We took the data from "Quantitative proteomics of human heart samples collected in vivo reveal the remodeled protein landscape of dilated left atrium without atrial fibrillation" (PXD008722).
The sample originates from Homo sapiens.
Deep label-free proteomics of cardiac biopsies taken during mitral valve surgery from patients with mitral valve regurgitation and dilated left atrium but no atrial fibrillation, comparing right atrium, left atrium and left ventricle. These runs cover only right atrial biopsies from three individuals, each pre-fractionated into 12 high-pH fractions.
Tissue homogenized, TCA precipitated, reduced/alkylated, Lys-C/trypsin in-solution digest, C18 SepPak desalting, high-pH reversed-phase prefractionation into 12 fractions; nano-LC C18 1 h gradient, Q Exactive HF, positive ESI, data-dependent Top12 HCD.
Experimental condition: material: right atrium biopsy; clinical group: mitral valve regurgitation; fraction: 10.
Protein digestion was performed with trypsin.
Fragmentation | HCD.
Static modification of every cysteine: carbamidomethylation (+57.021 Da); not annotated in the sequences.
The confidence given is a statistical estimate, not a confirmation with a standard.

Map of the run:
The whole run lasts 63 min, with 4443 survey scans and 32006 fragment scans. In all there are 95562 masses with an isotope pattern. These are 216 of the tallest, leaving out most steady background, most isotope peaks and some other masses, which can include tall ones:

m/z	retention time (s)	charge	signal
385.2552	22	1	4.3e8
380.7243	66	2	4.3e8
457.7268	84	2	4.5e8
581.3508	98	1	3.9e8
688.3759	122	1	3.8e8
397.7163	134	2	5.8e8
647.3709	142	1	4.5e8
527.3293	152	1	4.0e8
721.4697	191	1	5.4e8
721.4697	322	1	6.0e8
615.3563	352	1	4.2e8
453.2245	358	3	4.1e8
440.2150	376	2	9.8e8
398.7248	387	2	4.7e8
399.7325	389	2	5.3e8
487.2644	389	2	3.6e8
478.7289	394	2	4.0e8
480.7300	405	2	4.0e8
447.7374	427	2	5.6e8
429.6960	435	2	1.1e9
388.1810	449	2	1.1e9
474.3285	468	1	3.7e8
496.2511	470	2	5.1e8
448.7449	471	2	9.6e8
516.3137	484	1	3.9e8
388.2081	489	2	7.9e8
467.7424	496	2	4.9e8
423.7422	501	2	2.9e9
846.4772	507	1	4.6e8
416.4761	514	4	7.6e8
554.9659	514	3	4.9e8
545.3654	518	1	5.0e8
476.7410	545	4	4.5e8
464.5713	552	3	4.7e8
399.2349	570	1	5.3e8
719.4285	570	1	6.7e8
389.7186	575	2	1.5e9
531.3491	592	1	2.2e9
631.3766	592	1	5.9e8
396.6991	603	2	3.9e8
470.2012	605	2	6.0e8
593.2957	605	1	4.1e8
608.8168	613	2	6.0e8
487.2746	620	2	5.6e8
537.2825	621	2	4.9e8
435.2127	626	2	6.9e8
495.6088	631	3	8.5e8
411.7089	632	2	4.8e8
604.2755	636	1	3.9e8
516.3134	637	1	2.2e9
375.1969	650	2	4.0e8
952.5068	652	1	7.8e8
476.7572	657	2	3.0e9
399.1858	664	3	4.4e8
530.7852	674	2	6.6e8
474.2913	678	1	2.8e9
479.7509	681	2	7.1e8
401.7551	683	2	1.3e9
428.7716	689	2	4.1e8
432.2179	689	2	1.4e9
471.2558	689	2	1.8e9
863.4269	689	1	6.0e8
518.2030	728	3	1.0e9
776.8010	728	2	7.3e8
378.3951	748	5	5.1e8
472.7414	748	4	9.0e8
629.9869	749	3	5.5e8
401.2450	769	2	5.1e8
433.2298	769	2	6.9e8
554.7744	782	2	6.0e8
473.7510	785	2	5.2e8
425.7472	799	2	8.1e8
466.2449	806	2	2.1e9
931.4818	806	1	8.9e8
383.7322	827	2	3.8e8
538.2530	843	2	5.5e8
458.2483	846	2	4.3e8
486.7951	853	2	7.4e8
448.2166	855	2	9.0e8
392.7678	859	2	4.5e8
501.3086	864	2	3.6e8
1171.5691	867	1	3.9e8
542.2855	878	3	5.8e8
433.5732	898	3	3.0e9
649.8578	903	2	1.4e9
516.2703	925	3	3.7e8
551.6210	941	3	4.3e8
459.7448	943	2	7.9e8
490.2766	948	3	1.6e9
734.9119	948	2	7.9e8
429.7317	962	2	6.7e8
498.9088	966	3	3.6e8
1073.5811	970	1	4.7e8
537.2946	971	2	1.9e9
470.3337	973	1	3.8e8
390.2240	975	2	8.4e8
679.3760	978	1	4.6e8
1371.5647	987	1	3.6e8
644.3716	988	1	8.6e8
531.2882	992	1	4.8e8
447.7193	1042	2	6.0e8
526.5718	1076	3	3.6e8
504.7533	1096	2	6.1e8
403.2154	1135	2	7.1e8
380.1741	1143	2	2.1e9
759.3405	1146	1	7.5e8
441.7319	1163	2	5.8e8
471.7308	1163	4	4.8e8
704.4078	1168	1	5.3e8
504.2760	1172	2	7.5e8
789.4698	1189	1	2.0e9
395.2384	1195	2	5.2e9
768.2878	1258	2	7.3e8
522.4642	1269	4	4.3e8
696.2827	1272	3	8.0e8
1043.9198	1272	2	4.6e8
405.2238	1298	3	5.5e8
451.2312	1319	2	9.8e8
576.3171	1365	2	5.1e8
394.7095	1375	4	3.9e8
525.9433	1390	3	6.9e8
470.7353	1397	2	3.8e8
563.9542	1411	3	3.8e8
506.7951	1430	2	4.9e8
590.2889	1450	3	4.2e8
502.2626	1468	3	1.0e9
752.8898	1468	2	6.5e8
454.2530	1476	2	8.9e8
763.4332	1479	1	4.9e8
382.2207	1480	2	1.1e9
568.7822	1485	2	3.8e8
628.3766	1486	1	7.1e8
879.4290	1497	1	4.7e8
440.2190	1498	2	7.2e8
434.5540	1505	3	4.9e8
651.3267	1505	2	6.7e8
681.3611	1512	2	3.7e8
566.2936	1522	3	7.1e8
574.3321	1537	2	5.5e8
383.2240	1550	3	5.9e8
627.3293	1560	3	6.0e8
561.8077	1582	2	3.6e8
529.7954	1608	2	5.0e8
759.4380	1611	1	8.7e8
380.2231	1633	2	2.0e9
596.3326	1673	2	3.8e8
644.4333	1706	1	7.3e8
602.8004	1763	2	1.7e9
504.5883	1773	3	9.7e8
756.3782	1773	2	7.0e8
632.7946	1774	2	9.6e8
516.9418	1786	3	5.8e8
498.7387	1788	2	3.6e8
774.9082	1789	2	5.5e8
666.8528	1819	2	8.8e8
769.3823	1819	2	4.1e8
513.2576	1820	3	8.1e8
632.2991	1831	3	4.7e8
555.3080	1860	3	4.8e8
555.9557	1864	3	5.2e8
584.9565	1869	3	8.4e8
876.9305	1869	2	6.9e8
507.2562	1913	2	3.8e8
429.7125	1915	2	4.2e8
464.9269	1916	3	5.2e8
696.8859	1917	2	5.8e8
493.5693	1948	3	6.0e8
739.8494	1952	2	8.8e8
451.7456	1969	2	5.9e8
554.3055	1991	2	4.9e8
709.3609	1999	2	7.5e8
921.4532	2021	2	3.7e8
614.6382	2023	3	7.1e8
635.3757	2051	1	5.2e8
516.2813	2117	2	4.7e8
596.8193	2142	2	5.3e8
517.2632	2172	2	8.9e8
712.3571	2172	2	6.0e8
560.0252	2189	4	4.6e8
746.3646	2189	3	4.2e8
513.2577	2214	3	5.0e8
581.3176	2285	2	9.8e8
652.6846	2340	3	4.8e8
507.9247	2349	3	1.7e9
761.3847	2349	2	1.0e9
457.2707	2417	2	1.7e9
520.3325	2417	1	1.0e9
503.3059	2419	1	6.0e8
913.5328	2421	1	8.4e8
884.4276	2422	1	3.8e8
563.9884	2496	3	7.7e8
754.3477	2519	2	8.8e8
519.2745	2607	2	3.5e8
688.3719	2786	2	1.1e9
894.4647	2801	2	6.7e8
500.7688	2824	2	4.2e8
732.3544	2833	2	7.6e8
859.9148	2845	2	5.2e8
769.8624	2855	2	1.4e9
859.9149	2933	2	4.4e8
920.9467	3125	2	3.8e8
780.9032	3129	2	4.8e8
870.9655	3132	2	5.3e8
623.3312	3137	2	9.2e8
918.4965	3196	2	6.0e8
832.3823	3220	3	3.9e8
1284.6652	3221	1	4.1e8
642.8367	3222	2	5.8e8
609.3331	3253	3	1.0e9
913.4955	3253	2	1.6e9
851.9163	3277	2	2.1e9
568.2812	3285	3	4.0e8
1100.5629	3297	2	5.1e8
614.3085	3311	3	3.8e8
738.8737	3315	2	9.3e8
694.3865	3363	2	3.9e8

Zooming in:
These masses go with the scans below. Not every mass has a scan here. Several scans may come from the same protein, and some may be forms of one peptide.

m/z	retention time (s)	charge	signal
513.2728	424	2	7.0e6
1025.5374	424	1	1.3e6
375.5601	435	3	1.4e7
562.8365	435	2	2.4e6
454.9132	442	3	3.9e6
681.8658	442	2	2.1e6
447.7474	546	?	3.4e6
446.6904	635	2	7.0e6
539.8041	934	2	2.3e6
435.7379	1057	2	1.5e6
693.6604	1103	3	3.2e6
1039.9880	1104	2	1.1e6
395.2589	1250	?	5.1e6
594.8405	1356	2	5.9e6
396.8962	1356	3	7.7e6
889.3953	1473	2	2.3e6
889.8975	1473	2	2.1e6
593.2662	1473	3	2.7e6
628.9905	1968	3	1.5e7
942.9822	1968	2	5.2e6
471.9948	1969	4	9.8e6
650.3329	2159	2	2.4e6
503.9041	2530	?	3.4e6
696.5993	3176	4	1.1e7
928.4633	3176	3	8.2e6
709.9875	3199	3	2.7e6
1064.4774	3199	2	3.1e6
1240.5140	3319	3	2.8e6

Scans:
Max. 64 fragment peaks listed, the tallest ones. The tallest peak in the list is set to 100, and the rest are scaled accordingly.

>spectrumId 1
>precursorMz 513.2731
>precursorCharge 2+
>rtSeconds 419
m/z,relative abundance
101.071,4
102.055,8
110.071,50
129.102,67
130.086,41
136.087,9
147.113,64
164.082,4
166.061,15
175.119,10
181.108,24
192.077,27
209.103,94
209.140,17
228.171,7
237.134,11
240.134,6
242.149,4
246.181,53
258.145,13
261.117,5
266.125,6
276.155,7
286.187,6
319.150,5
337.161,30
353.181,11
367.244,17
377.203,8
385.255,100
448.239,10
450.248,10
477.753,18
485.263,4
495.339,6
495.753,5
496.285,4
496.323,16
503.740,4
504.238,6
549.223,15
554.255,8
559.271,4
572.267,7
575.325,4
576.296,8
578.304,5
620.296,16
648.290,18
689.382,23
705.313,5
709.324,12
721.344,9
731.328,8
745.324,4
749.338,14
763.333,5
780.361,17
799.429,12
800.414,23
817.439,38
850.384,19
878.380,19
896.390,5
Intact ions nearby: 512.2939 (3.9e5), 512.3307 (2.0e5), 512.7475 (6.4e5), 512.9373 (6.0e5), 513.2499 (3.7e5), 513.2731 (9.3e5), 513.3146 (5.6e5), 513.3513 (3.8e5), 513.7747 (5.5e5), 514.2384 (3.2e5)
Peaks accounted for: y1 = 147.113 | y2 = 246.181 | y4 = 448.239 | y5 = 576.296 | y6 = 689.382 | y7 = 817.439 | y8^2+ = 477.753 | b2 = 209.103 | b3 = 337.161 | b4 = 450.248 | b5 = 578.304 | b7 = 780.361 | y1-18 = 129.102 | y1-17 = 130.086 | y2-18 = 228.171 | y5-17 = 559.271 | y7-18 = 799.429 | y7-17 = 800.414 | b3-18 = 319.150 | b7-17 = 763.333 | a2 = 181.108 | internal QL = 242.149 | internal HQ = 266.125 | Q immonium = 101.071 | H immonium = 110.071
Shortlist: {"AHQLQSDVK": "very high"}

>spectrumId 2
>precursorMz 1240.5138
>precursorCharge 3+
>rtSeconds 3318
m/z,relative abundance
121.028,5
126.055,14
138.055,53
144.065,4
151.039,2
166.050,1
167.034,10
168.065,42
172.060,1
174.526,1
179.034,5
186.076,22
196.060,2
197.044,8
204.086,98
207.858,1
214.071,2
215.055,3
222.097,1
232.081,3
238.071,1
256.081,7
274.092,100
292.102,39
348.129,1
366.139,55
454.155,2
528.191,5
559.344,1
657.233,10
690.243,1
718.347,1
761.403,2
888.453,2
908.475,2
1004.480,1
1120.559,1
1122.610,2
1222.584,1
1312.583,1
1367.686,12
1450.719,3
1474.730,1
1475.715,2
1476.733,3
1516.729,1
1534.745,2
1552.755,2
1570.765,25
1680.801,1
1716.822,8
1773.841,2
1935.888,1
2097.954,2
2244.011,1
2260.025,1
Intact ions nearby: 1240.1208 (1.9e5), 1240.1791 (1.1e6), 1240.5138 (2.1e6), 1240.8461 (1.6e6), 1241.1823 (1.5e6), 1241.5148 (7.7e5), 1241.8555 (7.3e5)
Peaks accounted for: y5 = 559.344 | y7 = 761.403 | y8 = 908.475 | y10 = 1122.610 | b9-17 = 1004.480 | HexNAc fragment oxonium = 138.055 | HexNAc fragment oxonium = 144.065 | HexNAc-2H2O oxonium = 168.065 | HexNAc-H2O oxonium = 186.076 | HexNAc oxonium = 204.086 | NeuAc-H2O oxonium = 274.092 | NeuAc oxonium = 292.102 | HexHexNAc oxonium = 366.139 | Hex2HexNAc oxonium = 528.191 | HexHexNAcNeuAc oxonium = 657.233 | Y0 = 1367.686 | Y1 = 1570.765 | Y1+Fuc = 1716.822 | Y2 = 1773.841 | Y3 = 1935.888 | Y4 = 2097.954 | Y5 = 2260.025
Shortlist: {"N(+2350.83)MTLFSDLVAEK isolated at M+1": "high"}

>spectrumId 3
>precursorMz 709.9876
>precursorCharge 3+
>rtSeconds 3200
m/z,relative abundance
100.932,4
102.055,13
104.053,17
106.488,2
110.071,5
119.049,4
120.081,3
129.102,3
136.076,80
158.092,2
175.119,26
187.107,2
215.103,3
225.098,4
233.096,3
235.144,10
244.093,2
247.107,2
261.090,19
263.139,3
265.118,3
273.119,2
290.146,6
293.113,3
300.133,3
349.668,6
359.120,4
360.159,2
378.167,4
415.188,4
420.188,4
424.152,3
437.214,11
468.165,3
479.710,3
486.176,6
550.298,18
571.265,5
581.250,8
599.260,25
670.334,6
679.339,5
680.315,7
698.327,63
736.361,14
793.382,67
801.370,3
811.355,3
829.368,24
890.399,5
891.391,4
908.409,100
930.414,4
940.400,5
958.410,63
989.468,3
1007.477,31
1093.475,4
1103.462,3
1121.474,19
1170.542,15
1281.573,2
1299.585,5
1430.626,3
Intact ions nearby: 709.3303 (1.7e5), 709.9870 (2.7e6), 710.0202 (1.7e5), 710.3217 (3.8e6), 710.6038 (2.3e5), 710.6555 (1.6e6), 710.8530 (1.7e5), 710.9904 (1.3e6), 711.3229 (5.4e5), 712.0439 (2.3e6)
Peaks accounted for: y1 = 175.119 | y2 = 290.146 | y3 = 437.214 | y4 = 550.298 | y5 = 679.339 | y6 = 736.361 | y7 = 793.382 | y8 = 908.409 | y9 = 1007.477 | y10 = 1170.542 | y11 = 1299.585 | y12 = 1430.626 | b2 = 225.098 | b4 = 486.176 | b5 = 599.260 | b5^2+ = 300.133 | b6 = 698.327 | b6^2+ = 349.668 | b7 = 829.368 | b7^2+ = 415.188 | b8 = 958.410 | b8^2+ = 479.710 | b9 = 1121.474 | y1-17 = 158.092 | y2-17 = 273.119 | y3-17 = 420.188 | y8-18 = 890.399 | y8-17 = 891.391 | y9-18 = 989.468 | y11-18 = 1281.573 | b4-18 = 468.165 | b5-18 = 581.250 | b6-18 = 680.315 | b7-18 = 811.355 | b8-18 = 940.400 | b9-18 = 1103.462 | a5 = 571.265 | a6 = 670.334 | a7 = 801.370 | a8 = 930.414 | a9 = 1093.475 | internal VD-28 = 187.107 | internal VD = 215.103 | internal ME-28 = 233.096 | internal YV-28 = 235.144 | internal GGE = 244.093 | internal ME = 261.090 | internal YV = 263.139 | internal EY-28 = 265.118 | internal EY = 293.113 | internal DGGE = 359.120 | internal VME = 360.159 | internal YVD = 378.167 | internal MEY = 424.152 | E immonium = 102.055 | M immonium = 104.053 | H immonium = 110.071 | F immonium = 120.081 | Y immonium = 136.076
Shortlist: {"HSCTLVMEYVDGGELFDR": "very high"}

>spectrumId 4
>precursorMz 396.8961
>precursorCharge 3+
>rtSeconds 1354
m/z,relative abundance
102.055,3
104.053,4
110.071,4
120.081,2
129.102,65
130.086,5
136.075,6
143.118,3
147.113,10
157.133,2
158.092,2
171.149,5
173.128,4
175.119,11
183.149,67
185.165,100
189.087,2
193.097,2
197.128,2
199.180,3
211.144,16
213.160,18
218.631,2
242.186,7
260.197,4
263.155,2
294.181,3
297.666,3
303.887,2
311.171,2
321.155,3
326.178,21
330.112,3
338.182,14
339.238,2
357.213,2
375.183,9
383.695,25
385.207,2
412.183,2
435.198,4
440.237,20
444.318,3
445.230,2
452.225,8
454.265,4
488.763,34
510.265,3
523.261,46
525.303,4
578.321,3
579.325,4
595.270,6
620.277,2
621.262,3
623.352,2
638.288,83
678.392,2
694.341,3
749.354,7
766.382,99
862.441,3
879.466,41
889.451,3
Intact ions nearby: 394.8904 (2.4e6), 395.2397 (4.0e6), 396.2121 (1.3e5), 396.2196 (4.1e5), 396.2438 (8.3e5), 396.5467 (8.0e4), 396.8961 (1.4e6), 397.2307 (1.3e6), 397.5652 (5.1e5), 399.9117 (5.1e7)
Peaks accounted for: y1 = 175.119 | y2 = 338.182 | y3 = 452.225 | y4 = 523.261 | y5 = 638.288 | y6 = 766.382 | y6^2+ = 383.695 | y7 = 879.466 | y7^2+ = 440.237 | y8^2+ = 488.763 | y8^3+ = 326.178 | b2 = 213.160 | y1-17 = 158.092 | y2-17 = 321.155 | y3-17 = 435.198 | y5-18 = 620.277 | y5-17 = 621.262 | y6-17 = 749.354 | y6-17^2+ = 375.183 | y7-17 = 862.441 | a2 = 185.165 | internal PL-28 = 183.149 | internal VP = 197.128 | internal PL = 211.144 | internal LK = 242.186 | internal PLK = 339.238 | internal LKD = 357.213 | internal PLKD = 454.265 | internal PLKDA = 525.303 | Y immonium = 136.075
Shortlist: {"LVPLKDANYR": "very high"}

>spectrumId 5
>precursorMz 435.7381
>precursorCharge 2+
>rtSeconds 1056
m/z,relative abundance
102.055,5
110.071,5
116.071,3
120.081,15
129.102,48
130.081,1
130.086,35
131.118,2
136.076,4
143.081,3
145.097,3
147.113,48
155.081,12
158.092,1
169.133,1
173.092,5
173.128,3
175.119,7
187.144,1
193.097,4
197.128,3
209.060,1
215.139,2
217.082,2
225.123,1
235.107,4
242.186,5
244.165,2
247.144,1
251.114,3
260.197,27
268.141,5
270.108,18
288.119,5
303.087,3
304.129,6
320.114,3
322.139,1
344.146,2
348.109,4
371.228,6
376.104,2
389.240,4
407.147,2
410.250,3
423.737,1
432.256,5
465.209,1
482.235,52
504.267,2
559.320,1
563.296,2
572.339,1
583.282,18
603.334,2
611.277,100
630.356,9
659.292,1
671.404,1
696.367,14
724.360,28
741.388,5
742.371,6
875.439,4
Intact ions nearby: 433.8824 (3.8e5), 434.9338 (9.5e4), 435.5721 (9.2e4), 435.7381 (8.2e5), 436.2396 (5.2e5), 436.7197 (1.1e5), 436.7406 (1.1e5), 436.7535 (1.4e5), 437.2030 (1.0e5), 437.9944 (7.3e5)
Peaks accounted for: y1 = 147.113 | y2 = 260.197 | y3 = 389.240 | y4 = 504.267 | y5 = 603.334 | b2 = 268.141 | b4 = 482.235 | b5 = 611.277 | b6 = 724.360 | y1-18 = 129.102 | y1-17 = 130.086 | y2-18 = 242.186 | y3-18 = 371.228 | b2-17 = 251.114 | b4-17 = 465.209 | a5 = 583.282 | a6 = 696.367 | internal VDE = 344.146 | E immonium = 102.055
Shortlist: {"(-17.03)-QRVDELK": "very high"}

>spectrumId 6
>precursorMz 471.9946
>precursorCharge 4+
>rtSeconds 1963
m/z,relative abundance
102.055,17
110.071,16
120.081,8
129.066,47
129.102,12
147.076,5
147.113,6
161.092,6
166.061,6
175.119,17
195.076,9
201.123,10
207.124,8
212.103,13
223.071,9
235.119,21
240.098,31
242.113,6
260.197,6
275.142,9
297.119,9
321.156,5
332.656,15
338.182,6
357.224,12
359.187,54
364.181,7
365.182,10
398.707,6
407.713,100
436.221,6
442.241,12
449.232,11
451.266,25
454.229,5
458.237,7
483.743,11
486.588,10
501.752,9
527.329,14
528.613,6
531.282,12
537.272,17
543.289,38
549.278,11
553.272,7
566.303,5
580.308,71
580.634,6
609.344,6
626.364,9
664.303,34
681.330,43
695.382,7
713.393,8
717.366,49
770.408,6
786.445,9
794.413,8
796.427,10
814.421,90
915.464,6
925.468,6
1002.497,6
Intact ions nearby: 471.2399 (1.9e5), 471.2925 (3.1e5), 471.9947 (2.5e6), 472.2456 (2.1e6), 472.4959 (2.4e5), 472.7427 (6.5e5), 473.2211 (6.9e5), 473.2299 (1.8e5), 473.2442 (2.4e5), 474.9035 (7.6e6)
Peaks accounted for: y1 = 175.119 | y2 = 338.182 | y3 = 451.266 | y4 = 580.308 | y5 = 717.366 | y5^2+ = 359.187 | y6 = 814.421 | y6^2+ = 407.713 | y7 = 915.464 | y7^2+ = 458.237 | y8 = 1002.497 | y8^2+ = 501.752 | y9^2+ = 537.272 | y12^3+ = 486.588 | y14^3+ = 543.289 | y2-17 = 321.156 | y6-18^2+ = 398.707 | y7-18^2+ = 449.232 | b2-18 = 240.098 | b3-18 = 297.119 | b5-18 = 566.303 | b6-18 = 681.330 | b7-18 = 794.413 | a1 = 102.055 | internal PH-28 = 207.124 | internal PH = 235.119 | internal GLRD = 442.241 | H immonium = 110.071
Shortlist: {"EQGLRDIASTPHELYR": "very high"}

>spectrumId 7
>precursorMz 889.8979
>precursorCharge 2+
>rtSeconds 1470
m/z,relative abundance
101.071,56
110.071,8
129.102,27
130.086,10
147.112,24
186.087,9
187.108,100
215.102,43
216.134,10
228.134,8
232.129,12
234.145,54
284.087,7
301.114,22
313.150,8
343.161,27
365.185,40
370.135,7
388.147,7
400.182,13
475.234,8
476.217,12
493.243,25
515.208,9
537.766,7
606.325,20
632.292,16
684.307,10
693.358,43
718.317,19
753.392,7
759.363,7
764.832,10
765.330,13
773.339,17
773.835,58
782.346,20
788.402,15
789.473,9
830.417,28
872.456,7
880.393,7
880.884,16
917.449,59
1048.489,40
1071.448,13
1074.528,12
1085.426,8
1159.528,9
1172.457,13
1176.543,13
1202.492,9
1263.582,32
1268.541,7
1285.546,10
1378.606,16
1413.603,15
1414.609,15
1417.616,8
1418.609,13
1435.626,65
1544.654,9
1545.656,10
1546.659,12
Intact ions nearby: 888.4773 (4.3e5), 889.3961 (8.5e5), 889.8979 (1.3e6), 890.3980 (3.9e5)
Peaks accounted for: y1 = 147.112 | y2 = 234.145 | y3 = 365.185 | y4 = 493.243 | y5 = 606.325 | y6 = 693.358 | y7 = 830.417 | y8 = 917.449 | y9 = 1048.489 | y10 = 1176.543 | y11 = 1263.582 | y11^2+ = 632.292 | y12 = 1378.606 | y13 = 1435.626 | y13^2+ = 718.317 | y14^2+ = 782.346 | b2 = 215.102 | b3 = 343.161 | b4 = 400.182 | b5 = 515.208 | b10 = 1085.426 | b11 = 1172.457 | b12 = 1285.546 | b13 = 1413.603 | b14 = 1544.654 | y1-18 = 129.102 | y1-17 = 130.086 | y2-18 = 216.134 | y4-18 = 475.234 | y4-17 = 476.217 | y10-17 = 1159.528 | y13-18 = 1417.616 | y13-17 = 1418.609 | y14-17 = 1546.659 | y14-18^2+ = 773.339 | y14-17^2+ = 773.835 | a2 = 187.108 | parent-18^2+ = 880.393 | parent-17^2+ = 880.884 | internal QG = 186.087 | internal VQ = 228.134 | internal QGD = 301.114 | internal QGDS = 388.147 | Q immonium = 101.071 | H immonium = 110.071 | b13 isotope = 1414.609 | b14 isotope = 1545.656
Shortlist: {"DVQGDSQMSHSLQMSK isolated at M+1": "very high"}

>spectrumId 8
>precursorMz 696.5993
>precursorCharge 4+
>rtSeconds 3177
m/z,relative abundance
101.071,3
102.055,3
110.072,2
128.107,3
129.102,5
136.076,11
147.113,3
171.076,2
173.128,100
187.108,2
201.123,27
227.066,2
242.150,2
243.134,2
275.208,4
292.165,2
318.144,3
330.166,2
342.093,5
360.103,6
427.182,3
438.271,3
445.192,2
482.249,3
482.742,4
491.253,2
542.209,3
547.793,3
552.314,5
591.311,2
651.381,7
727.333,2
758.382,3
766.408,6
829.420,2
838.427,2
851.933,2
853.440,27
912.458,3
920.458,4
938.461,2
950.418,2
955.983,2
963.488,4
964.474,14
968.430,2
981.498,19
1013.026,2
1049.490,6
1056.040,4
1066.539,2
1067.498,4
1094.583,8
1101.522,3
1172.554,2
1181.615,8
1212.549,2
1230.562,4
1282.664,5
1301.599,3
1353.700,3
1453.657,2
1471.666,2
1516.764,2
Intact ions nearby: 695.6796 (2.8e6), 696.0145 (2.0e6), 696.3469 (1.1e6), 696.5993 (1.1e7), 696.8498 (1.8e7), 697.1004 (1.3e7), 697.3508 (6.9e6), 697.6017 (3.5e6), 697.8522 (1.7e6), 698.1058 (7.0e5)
Peaks accounted for: y1 = 147.113 | y2 = 275.208 | y3 = 438.271 | y4 = 552.314 | y5 = 651.381 | y6 = 766.408 | y7 = 853.440 | y8 = 981.498 | y8^2+ = 491.253 | y9 = 1094.583 | y9^2+ = 547.793 | y10 = 1181.615 | y10^2+ = 591.311 | y11 = 1282.664 | y12 = 1353.700 | y13 = 1516.764 | y15^2+ = 851.933 | y16^2+ = 920.458 | y17^2+ = 955.983 | y19^2+ = 1056.040 | b2 = 201.123 | b3 = 330.166 | b4 = 445.192 | y1-18 = 129.102 | y8-18 = 963.488 | y8-17 = 964.474 | y8-18^2+ = 482.249 | y8-17^2+ = 482.742 | b4-18 = 427.182 | b5-18 = 542.209 | a2 = 173.128 | internal SV = 187.108 | internal LQ = 242.150 | internal LE = 243.134 | internal YK = 292.165 | internal EDD-18 = 342.093 | internal EDD = 360.103 | Q immonium = 101.071 | E immonium = 102.055 | H immonium = 110.072 | Y immonium = 136.076
Shortlist: {"SLEDDISLAHSVYATSLQSDVNYKK": "very high"}

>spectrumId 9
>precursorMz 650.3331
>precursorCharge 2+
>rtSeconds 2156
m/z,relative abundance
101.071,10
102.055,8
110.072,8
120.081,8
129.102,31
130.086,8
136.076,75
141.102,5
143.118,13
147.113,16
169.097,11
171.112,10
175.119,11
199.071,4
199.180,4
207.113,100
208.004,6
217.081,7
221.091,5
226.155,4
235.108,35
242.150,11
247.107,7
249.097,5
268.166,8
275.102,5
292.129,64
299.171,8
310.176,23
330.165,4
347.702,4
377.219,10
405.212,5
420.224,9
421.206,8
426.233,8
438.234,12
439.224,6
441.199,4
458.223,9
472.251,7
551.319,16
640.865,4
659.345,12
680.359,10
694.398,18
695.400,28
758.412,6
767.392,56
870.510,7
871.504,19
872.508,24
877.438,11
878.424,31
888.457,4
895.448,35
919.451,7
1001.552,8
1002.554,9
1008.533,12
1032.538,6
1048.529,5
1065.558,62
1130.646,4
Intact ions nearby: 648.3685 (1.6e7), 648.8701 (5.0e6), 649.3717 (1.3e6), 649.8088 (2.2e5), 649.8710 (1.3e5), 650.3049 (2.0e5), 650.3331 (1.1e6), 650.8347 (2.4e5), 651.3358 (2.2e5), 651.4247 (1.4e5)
Peaks accounted for: y1 = 147.113 | y2 = 310.176 | y3 = 438.234 | y4 = 551.319 | y5 = 680.359 | y6 = 767.392 | y7 = 895.448 | y8 = 1008.533 | y9 = 1065.558 | b2 = 235.108 | b3 = 292.129 | b4 = 405.212 | y1-18 = 129.102 | y1-17 = 130.086 | y3-18 = 420.224 | y3-17 = 421.206 | y7-18 = 877.438 | y7-17 = 878.424 | y7-18^2+ = 439.224 | y9-17 = 1048.529 | a2 = 207.113 | a4 = 377.219 | internal GL-28 = 143.118 | internal GL = 171.112 | internal SE-18 = 199.071 | internal SE = 217.081 | internal YG = 221.091 | internal LQ = 242.150 | internal GLQ = 299.171 | internal SEL = 330.165 | internal LQSE = 458.223 | Q immonium = 101.071 | E immonium = 102.055 | Y immonium = 136.076
Shortlist: {"AYGLQSELQYK": "very high"}

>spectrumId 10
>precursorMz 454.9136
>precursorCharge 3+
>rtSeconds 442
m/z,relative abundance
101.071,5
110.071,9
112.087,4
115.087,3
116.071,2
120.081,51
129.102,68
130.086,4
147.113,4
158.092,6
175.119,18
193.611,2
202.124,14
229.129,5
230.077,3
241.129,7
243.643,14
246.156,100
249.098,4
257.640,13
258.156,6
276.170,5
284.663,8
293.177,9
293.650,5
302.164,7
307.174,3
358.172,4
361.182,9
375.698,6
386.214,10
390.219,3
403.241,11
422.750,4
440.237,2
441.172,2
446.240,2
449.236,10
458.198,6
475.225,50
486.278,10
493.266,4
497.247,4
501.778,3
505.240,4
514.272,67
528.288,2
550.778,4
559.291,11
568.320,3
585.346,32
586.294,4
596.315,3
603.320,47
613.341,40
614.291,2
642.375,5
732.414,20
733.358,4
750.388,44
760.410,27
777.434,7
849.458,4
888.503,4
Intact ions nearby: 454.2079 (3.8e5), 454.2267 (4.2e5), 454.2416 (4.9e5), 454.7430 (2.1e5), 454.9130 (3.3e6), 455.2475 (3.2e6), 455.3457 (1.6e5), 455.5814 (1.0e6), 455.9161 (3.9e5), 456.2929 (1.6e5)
Peaks accounted for: y1 = 175.119 | y2 = 246.156 | y3 = 361.182 | y4 = 475.225 | y5 = 603.320 | y5^2+ = 302.164 | y6 = 750.388 | y6^2+ = 375.698 | y7 = 849.458 | b2 = 258.156 | b3 = 386.214 | b3^2+ = 193.611 | b4 = 514.272 | b4^2+ = 257.640 | b5 = 613.341 | b5^2+ = 307.174 | b6 = 760.410 | b7 = 888.503 | b8^2+ = 501.778 | b9^2+ = 559.291 | y1-17 = 158.092 | y2-17 = 229.129 | y4-17 = 458.198 | y5-17 = 586.294 | y5-17^2+ = 293.650 | y6-17 = 733.358 | b2-17 = 241.129 | b4-17 = 497.247 | b5-17 = 596.315 | b8-17^2+ = 493.266 | b9-17^2+ = 550.778 | a4 = 486.278 | a5 = 585.346 | a6 = 732.414 | parent-17^3+ = 449.236 | internal ND = 230.077 | internal FK = 276.170 | internal KND = 358.172 | internal FKND = 505.240 | Q immonium = 101.071 | R-17 immonium = 112.087 | F immonium = 120.081
Shortlist: {"TRQQVFKNDAR": "very high"}

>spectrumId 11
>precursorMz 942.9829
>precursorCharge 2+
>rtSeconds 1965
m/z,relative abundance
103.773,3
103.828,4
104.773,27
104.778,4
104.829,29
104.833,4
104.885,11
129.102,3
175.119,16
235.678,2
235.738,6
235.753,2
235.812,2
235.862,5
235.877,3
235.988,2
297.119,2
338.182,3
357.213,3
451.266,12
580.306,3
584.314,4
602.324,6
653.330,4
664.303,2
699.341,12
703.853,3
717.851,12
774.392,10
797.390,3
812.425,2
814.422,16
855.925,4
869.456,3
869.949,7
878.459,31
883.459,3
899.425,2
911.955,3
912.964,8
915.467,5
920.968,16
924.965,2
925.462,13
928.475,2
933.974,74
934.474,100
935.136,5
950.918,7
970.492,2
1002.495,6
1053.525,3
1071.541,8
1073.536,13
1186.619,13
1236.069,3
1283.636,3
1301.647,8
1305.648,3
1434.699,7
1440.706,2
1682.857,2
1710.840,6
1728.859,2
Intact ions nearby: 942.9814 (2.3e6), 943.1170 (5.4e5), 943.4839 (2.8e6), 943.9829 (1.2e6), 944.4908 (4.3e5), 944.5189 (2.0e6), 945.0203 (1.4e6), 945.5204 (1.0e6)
The same neutral mass as scan 6, in a different charge state and at about the same time. Recurring here: that scan's y1, y2, y3, y4, y6, y7 and y8.
Peaks accounted for: y1 = 175.119 | y2 = 338.182 | y3 = 451.266 | y4 = 580.306 | y6 = 814.422 | y7 = 915.467 | y8 = 1002.495 | y9 = 1073.536 | y10 = 1186.619 | y11 = 1301.647 | y15^2+ = 878.459 | b5 = 584.314 | b6 = 699.341 | b7 = 812.425 | b8 = 883.459 | b9 = 970.492 | b10 = 1071.541 | b12 = 1305.648 | b12^2+ = 653.330 | b13 = 1434.699 | b13^2+ = 717.851 | b14^2+ = 774.392 | b15 = 1710.840 | b15^2+ = 855.925 | y6-17 = 797.390 | y11-18 = 1283.636 | y15-18^2+ = 869.456 | y15-17^2+ = 869.949 | b3-18 = 297.119 | b10-18 = 1053.525 | a15 = 1682.857 | parent-18^2+ = 933.974 | parent-17^2+ = 934.474
Shortlist: {"EQGLRDIASTPHELYR": "very high"}

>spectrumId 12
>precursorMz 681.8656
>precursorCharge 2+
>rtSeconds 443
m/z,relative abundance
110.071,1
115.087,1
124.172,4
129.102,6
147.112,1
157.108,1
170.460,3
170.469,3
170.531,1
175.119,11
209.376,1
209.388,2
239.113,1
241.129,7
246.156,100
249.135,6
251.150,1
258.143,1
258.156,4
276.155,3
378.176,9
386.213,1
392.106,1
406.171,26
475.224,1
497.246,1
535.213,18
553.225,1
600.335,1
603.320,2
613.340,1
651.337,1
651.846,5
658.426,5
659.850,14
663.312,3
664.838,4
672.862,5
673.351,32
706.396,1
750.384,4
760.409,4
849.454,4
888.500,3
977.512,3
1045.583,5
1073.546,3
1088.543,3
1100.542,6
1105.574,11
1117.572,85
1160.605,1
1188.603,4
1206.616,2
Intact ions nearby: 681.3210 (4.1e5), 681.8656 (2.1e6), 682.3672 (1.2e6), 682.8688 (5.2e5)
The same neutral mass as scan 10, in a different charge state and at about the same time. Recurring here: that scan's b6, b7, y1, y2, y4, y5, y6 and y7.
Peaks accounted for: y1 = 175.119 | y2 = 246.156 | y4 = 475.224 | y5 = 603.320 | y6 = 750.384 | y7 = 849.454 | y8 = 977.512 | y9 = 1105.574 | b2 = 258.156 | b3 = 386.213 | b5 = 613.340 | b6 = 760.409 | b7 = 888.500 | b9 = 1117.572 | b10 = 1188.603 | y1-18 = 157.108 | y9-17 = 1088.543 | b2-17 = 241.129 | b4-17 = 497.246 | b9-17 = 1100.542 | parent-18^2+ = 672.862 | parent-17^2+ = 673.351
Shortlist: {"TRQQVFKNDAR": "very high"}

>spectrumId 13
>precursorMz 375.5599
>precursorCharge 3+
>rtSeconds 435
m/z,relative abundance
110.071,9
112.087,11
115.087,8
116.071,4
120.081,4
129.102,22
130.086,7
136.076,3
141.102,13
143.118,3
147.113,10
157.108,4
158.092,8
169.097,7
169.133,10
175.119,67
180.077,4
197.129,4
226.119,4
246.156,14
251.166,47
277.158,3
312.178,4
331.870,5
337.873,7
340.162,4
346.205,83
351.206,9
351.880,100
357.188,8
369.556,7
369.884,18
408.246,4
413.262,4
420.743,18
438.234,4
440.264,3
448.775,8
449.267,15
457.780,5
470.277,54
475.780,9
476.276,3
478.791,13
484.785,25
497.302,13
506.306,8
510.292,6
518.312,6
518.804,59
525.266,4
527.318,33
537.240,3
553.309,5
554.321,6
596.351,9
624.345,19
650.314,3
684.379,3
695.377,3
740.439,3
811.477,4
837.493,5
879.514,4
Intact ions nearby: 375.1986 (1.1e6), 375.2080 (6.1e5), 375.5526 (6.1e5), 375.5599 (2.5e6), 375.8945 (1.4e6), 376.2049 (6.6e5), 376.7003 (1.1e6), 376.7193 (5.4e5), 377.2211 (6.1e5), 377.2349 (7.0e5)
Peaks accounted for: y1 = 175.119 | y4^2+ = 251.166 | y6^2+ = 351.206 | y8^2+ = 478.791 | y9^2+ = 527.318 | y9^3+ = 351.880 | b2 = 169.097 | b6 = 624.345 | b7 = 695.377 | b9^2+ = 475.780 | y1-18 = 157.108 | y1-17 = 158.092 | y3-17 = 413.262 | y6-17 = 684.379 | y7-17^2+ = 420.743 | y8-17^2+ = 470.277 | y9-18^2+ = 518.312 | y9-17^2+ = 518.804 | a2 = 141.102 | a6 = 596.351 | parent-18^3+ = 369.556 | parent-17^3+ = 369.884 | internal PV-28 = 169.133 | internal PV = 197.129 | internal RAE = 357.188 | internal PVRAE = 553.309 | R-17 immonium = 112.087
Shortlist: {"APVRAEAVRR": "very high"}

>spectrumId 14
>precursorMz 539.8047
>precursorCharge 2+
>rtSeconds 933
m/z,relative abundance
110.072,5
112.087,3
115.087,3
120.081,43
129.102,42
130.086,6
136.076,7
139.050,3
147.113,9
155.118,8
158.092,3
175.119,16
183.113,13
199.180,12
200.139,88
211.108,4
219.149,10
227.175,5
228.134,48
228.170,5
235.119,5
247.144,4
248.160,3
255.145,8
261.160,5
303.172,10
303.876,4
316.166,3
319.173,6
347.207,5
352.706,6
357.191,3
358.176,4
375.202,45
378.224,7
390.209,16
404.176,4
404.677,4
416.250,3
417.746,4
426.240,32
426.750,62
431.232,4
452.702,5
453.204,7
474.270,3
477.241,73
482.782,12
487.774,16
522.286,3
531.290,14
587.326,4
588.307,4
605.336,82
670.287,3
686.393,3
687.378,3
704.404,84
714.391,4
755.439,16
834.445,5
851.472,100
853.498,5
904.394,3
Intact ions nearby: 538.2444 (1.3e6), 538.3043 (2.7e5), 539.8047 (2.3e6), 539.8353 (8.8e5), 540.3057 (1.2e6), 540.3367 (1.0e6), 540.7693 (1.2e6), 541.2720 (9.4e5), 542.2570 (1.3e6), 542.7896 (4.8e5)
Peaks accounted for: y1 = 175.119 | y3 = 319.173 | y4 = 390.209 | y5 = 477.241 | y6 = 605.336 | y6^2+ = 303.172 | y7 = 704.404 | y7^2+ = 352.706 | y8 = 851.472 | y8^2+ = 426.240 | y9^2+ = 482.782 | b2 = 228.134 | b3 = 375.202 | b4 = 474.270 | y1-17 = 158.092 | y6-18 = 587.326 | y6-17 = 588.307 | y7-18 = 686.393 | y7-17 = 687.378 | y8-17 = 834.445 | b2-17 = 211.108 | b3-18 = 357.191 | b3-17 = 358.176 | a2 = 200.139 | a3 = 347.207 | parent-17^2+ = 531.290 | internal FV-28 = 219.149 | internal VK = 228.170 | internal FV = 247.144 | internal LF = 261.160 | R-17 immonium = 112.087 | F immonium = 120.081
Shortlist: {"NLFVKSAGSR": "very high"}

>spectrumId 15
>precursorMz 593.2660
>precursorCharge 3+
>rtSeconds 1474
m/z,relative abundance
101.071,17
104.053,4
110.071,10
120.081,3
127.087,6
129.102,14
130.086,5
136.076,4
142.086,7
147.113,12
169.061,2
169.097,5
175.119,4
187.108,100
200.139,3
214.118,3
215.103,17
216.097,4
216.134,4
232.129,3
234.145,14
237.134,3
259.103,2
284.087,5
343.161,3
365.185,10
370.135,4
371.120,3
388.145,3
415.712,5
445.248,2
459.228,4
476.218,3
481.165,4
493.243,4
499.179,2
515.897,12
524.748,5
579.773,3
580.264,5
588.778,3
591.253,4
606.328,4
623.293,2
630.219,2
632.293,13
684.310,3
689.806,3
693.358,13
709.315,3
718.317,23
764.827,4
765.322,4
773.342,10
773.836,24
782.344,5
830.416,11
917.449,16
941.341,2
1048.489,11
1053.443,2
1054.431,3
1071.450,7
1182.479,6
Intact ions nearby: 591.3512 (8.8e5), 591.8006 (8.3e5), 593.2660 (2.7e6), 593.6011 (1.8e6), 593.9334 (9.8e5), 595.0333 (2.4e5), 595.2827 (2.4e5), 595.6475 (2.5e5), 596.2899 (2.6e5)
Peaks accounted for: y1 = 147.113 | y2 = 234.145 | y3 = 365.185 | y4 = 493.243 | y5 = 606.328 | y6 = 693.358 | y7 = 830.416 | y7^2+ = 415.712 | y8 = 917.449 | y8^2+ = 459.228 | y9 = 1048.489 | y9^2+ = 524.748 | y10^2+ = 588.778 | y11^2+ = 632.293 | y12^2+ = 689.806 | y13^2+ = 718.317 | y14^2+ = 782.344 | b2 = 215.103 | b3 = 343.161 | y1-18 = 129.102 | y1-17 = 130.086 | y2-18 = 216.134 | y4-17 = 476.218 | y10-18^2+ = 579.773 | y10-17^2+ = 580.264 | y11-18^2+ = 623.293 | y13-18^2+ = 709.315 | y14-18^2+ = 773.342 | y14-17^2+ = 773.836 | a2 = 187.108 | internal SQ = 216.097 | internal QGDS = 388.145 | Q immonium = 101.071 | M immonium = 104.053 | H immonium = 110.071
Shortlist: {"DVQGDSQMSHSLQMSK": "very high"}

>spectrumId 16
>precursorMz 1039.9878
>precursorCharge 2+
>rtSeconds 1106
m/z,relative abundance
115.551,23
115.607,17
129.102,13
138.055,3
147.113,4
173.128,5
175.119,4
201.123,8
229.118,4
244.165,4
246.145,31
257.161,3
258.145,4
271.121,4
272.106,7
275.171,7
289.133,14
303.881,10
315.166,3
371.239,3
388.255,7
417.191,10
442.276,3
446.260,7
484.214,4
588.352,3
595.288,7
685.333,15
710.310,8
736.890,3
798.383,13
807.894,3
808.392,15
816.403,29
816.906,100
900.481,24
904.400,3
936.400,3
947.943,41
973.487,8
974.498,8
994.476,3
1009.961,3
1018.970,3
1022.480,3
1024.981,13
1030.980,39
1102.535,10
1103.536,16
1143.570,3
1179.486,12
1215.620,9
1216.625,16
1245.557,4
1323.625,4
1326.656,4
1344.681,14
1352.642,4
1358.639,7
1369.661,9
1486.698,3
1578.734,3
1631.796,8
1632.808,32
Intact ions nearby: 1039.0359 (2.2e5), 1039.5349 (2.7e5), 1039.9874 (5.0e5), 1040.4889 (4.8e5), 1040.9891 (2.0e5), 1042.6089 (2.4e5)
Peaks accounted for: y1 = 175.119 | y3 = 371.239 | y4 = 442.276 | y8 = 900.481 | y10 = 1143.570 | y12 = 1369.661 | y12^2+ = 685.333 | y14^2+ = 798.383 | y18^2+ = 947.943 | b6 = 484.214 | b8 = 710.310 | b10 = 936.400 | b12 = 1179.486 | y2-17 = 257.161 | y12-17 = 1352.642 | y14-17 = 1578.734 | parent-18^2+ = 1030.980
Shortlist: {"SPGAGNPEPEQDCAARAPVR": "high"}

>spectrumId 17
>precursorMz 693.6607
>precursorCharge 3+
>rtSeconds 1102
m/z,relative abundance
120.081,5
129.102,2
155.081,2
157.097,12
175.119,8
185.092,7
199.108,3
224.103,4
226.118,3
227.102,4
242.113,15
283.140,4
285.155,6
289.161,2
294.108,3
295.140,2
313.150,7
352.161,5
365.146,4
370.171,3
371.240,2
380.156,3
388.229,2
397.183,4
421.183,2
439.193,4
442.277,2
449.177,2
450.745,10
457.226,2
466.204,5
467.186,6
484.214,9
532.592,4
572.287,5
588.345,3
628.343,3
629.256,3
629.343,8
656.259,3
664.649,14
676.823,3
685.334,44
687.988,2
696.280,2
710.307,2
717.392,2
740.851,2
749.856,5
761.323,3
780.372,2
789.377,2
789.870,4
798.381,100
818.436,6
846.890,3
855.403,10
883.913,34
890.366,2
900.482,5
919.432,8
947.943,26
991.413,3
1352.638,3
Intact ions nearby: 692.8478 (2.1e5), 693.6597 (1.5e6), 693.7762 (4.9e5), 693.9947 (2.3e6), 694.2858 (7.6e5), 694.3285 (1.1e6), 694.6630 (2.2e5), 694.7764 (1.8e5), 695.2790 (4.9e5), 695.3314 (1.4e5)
The same neutral mass as scan 16, at another charge and at about the same time. Recurring here: that scan's b8, y1, y3, y4, y8, y12^2+, y14^2+ and y18^2+.
Peaks accounted for: y1 = 175.119 | y3 = 371.240 | y4 = 442.277 | y8 = 900.482 | y8^2+ = 450.745 | y10^2+ = 572.287 | y12^2+ = 685.334 | y13^2+ = 749.856 | y14^2+ = 798.381 | y15^2+ = 855.403 | y16^2+ = 883.913 | y17^2+ = 919.432 | y18^2+ = 947.943 | y19^3+ = 664.649 | b2 = 185.092 | b3 = 242.113 | b4 = 313.150 | b5 = 370.171 | b6 = 484.214 | b8 = 710.307 | y12-17 = 1352.638 | y12-17^2+ = 676.823 | y13-18^2+ = 740.851 | y14-18^2+ = 789.377 | y14-17^2+ = 789.870 | y15-17^2+ = 846.890 | b3-18 = 224.103 | b4-18 = 295.140 | b5-18 = 352.161 | b6-18 = 466.204 | b6-17 = 467.186 | a2 = 157.097 | a4 = 285.155 | parent-17^3+ = 687.988 | internal PG = 155.081 | internal PE-28 = 199.108 | internal PGA = 226.118 | internal PE = 227.102 | internal PGAG = 283.140 | internal PGAGN = 397.183 | internal PEPEQD = 696.280
Shortlist: {"SPGAGNPEPEQDCAARAPVR": "very high"}

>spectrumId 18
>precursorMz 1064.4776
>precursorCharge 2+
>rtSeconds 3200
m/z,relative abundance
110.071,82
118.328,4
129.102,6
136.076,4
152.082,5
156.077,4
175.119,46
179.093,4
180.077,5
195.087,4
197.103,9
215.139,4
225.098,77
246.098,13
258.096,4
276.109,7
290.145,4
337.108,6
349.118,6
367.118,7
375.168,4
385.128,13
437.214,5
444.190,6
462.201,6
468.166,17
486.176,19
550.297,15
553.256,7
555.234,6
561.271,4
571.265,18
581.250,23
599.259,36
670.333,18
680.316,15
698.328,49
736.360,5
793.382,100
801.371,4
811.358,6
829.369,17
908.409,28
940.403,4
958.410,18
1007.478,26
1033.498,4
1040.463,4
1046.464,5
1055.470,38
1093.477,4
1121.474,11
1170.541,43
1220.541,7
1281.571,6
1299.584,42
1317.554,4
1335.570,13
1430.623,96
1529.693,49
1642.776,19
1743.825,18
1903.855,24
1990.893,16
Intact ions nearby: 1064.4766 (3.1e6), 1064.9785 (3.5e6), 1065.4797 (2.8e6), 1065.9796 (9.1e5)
Same neutral mass as scan 3, at another charge and at about the same time. Shared peaks include that scan's y4, y6, y7, y8, y9, y10, y11 and y12.
Peaks accounted for: y1 = 175.119 | y2 = 290.145 | y3 = 437.214 | y4 = 550.297 | y6 = 736.360 | y7 = 793.382 | y8 = 908.409 | y9 = 1007.478 | y10 = 1170.541 | y11 = 1299.584 | y12 = 1430.623 | y13 = 1529.693 | y14 = 1642.776 | y15 = 1743.825 | y16 = 1903.855 | y17 = 1990.893 | b2 = 225.098 | b3 = 385.128 | b4 = 486.176 | b5 = 599.259 | b6 = 698.328 | b7 = 829.369 | b8 = 958.410 | b9 = 1121.474 | b10 = 1220.541 | b11 = 1335.570 | y11-18 = 1281.571 | b3-18 = 367.118 | b4-18 = 468.166 | b5-18 = 581.250 | b6-18 = 680.316 | b7-18 = 811.358 | b8-18 = 940.403 | b11-18 = 1317.554 | a2 = 197.103 | a5 = 571.265 | a6 = 670.333 | a7 = 801.371 | a9 = 1093.477 | parent-18^2+ = 1055.470 | internal TL = 215.139 | internal SCT = 349.118 | internal CTL = 375.168 | internal SCTL = 462.201 | H immonium = 110.071 | Y immonium = 136.076
Shortlist: {"HSCTLVMEYVDGGELFDR": "very high"}

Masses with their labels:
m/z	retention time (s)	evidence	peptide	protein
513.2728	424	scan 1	AHQLQSDVK	NRAP
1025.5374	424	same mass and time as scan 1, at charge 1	AHQLQSDVK	NRAP
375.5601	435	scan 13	APVRAEAVRR	MYLK3
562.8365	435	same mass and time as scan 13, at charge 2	APVRAEAVRR	MYLK3
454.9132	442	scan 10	TRQQVFKNDAR	LYRM7
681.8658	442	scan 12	TRQQVFKNDAR	LYRM7
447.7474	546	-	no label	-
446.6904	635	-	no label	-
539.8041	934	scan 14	NLFVKSAGSR	COL6A3
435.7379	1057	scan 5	(-17.03)-QRVDELK	NRAP
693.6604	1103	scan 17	SPGAGNPEPEQDCAARAPVR	MYLK3
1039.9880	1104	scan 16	SPGAGNPEPEQDCAARAPVR	MYLK3
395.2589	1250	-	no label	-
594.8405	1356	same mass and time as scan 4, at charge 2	LVPLKDANYR	NRAP
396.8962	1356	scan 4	LVPLKDANYR	NRAP
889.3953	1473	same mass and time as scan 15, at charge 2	DVQGDSQMSHSLQMSK	NRAP
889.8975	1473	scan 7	DVQGDSQMSHSLQMSK isolated at M+1	NRAP
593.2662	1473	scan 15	DVQGDSQMSHSLQMSK	NRAP
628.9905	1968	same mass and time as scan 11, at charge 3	EQGLRDIASTPHELYR	COL6A2
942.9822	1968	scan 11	EQGLRDIASTPHELYR	COL6A2
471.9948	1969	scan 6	EQGLRDIASTPHELYR	COL6A2
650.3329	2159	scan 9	AYGLQSELQYK	NRAP
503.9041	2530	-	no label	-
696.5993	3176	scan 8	SLEDDISLAHSVYATSLQSDVNYKK	NRAP
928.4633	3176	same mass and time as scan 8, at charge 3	SLEDDISLAHSVYATSLQSDVNYKK	NRAP
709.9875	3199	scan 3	HSCTLVMEYVDGGELFDR	MYLK3
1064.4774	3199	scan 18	HSCTLVMEYVDGGELFDR	MYLK3
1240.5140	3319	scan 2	N(+2350.83)MTLFSDLVAEK isolated at M+1	COL6A2

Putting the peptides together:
- Scans 1, 4, 5, 7, 8, 9 and 15: 6 peptides of Nebulin-related-anchoring protein (NRAP, Q86VF7). These scans cover residues 471-480, 674-684, 720-726, 838-853, 1081-1105 and 1646-1654 of its 1730 residues.
- Scans 2, 6 and 11: 2 peptides of Collagen alpha-2(VI) chain (COL6A2, P12110). These scans cover residues 198-213 and 785-796 of its 1019 residues.
- Scans 3, 13, 16, 17 and 18: 3 peptides of Myosin light chain kinase 3 (MYLK3, Q32MK0). These scans cover residues 450-475 and 583-600 of its 819 residues.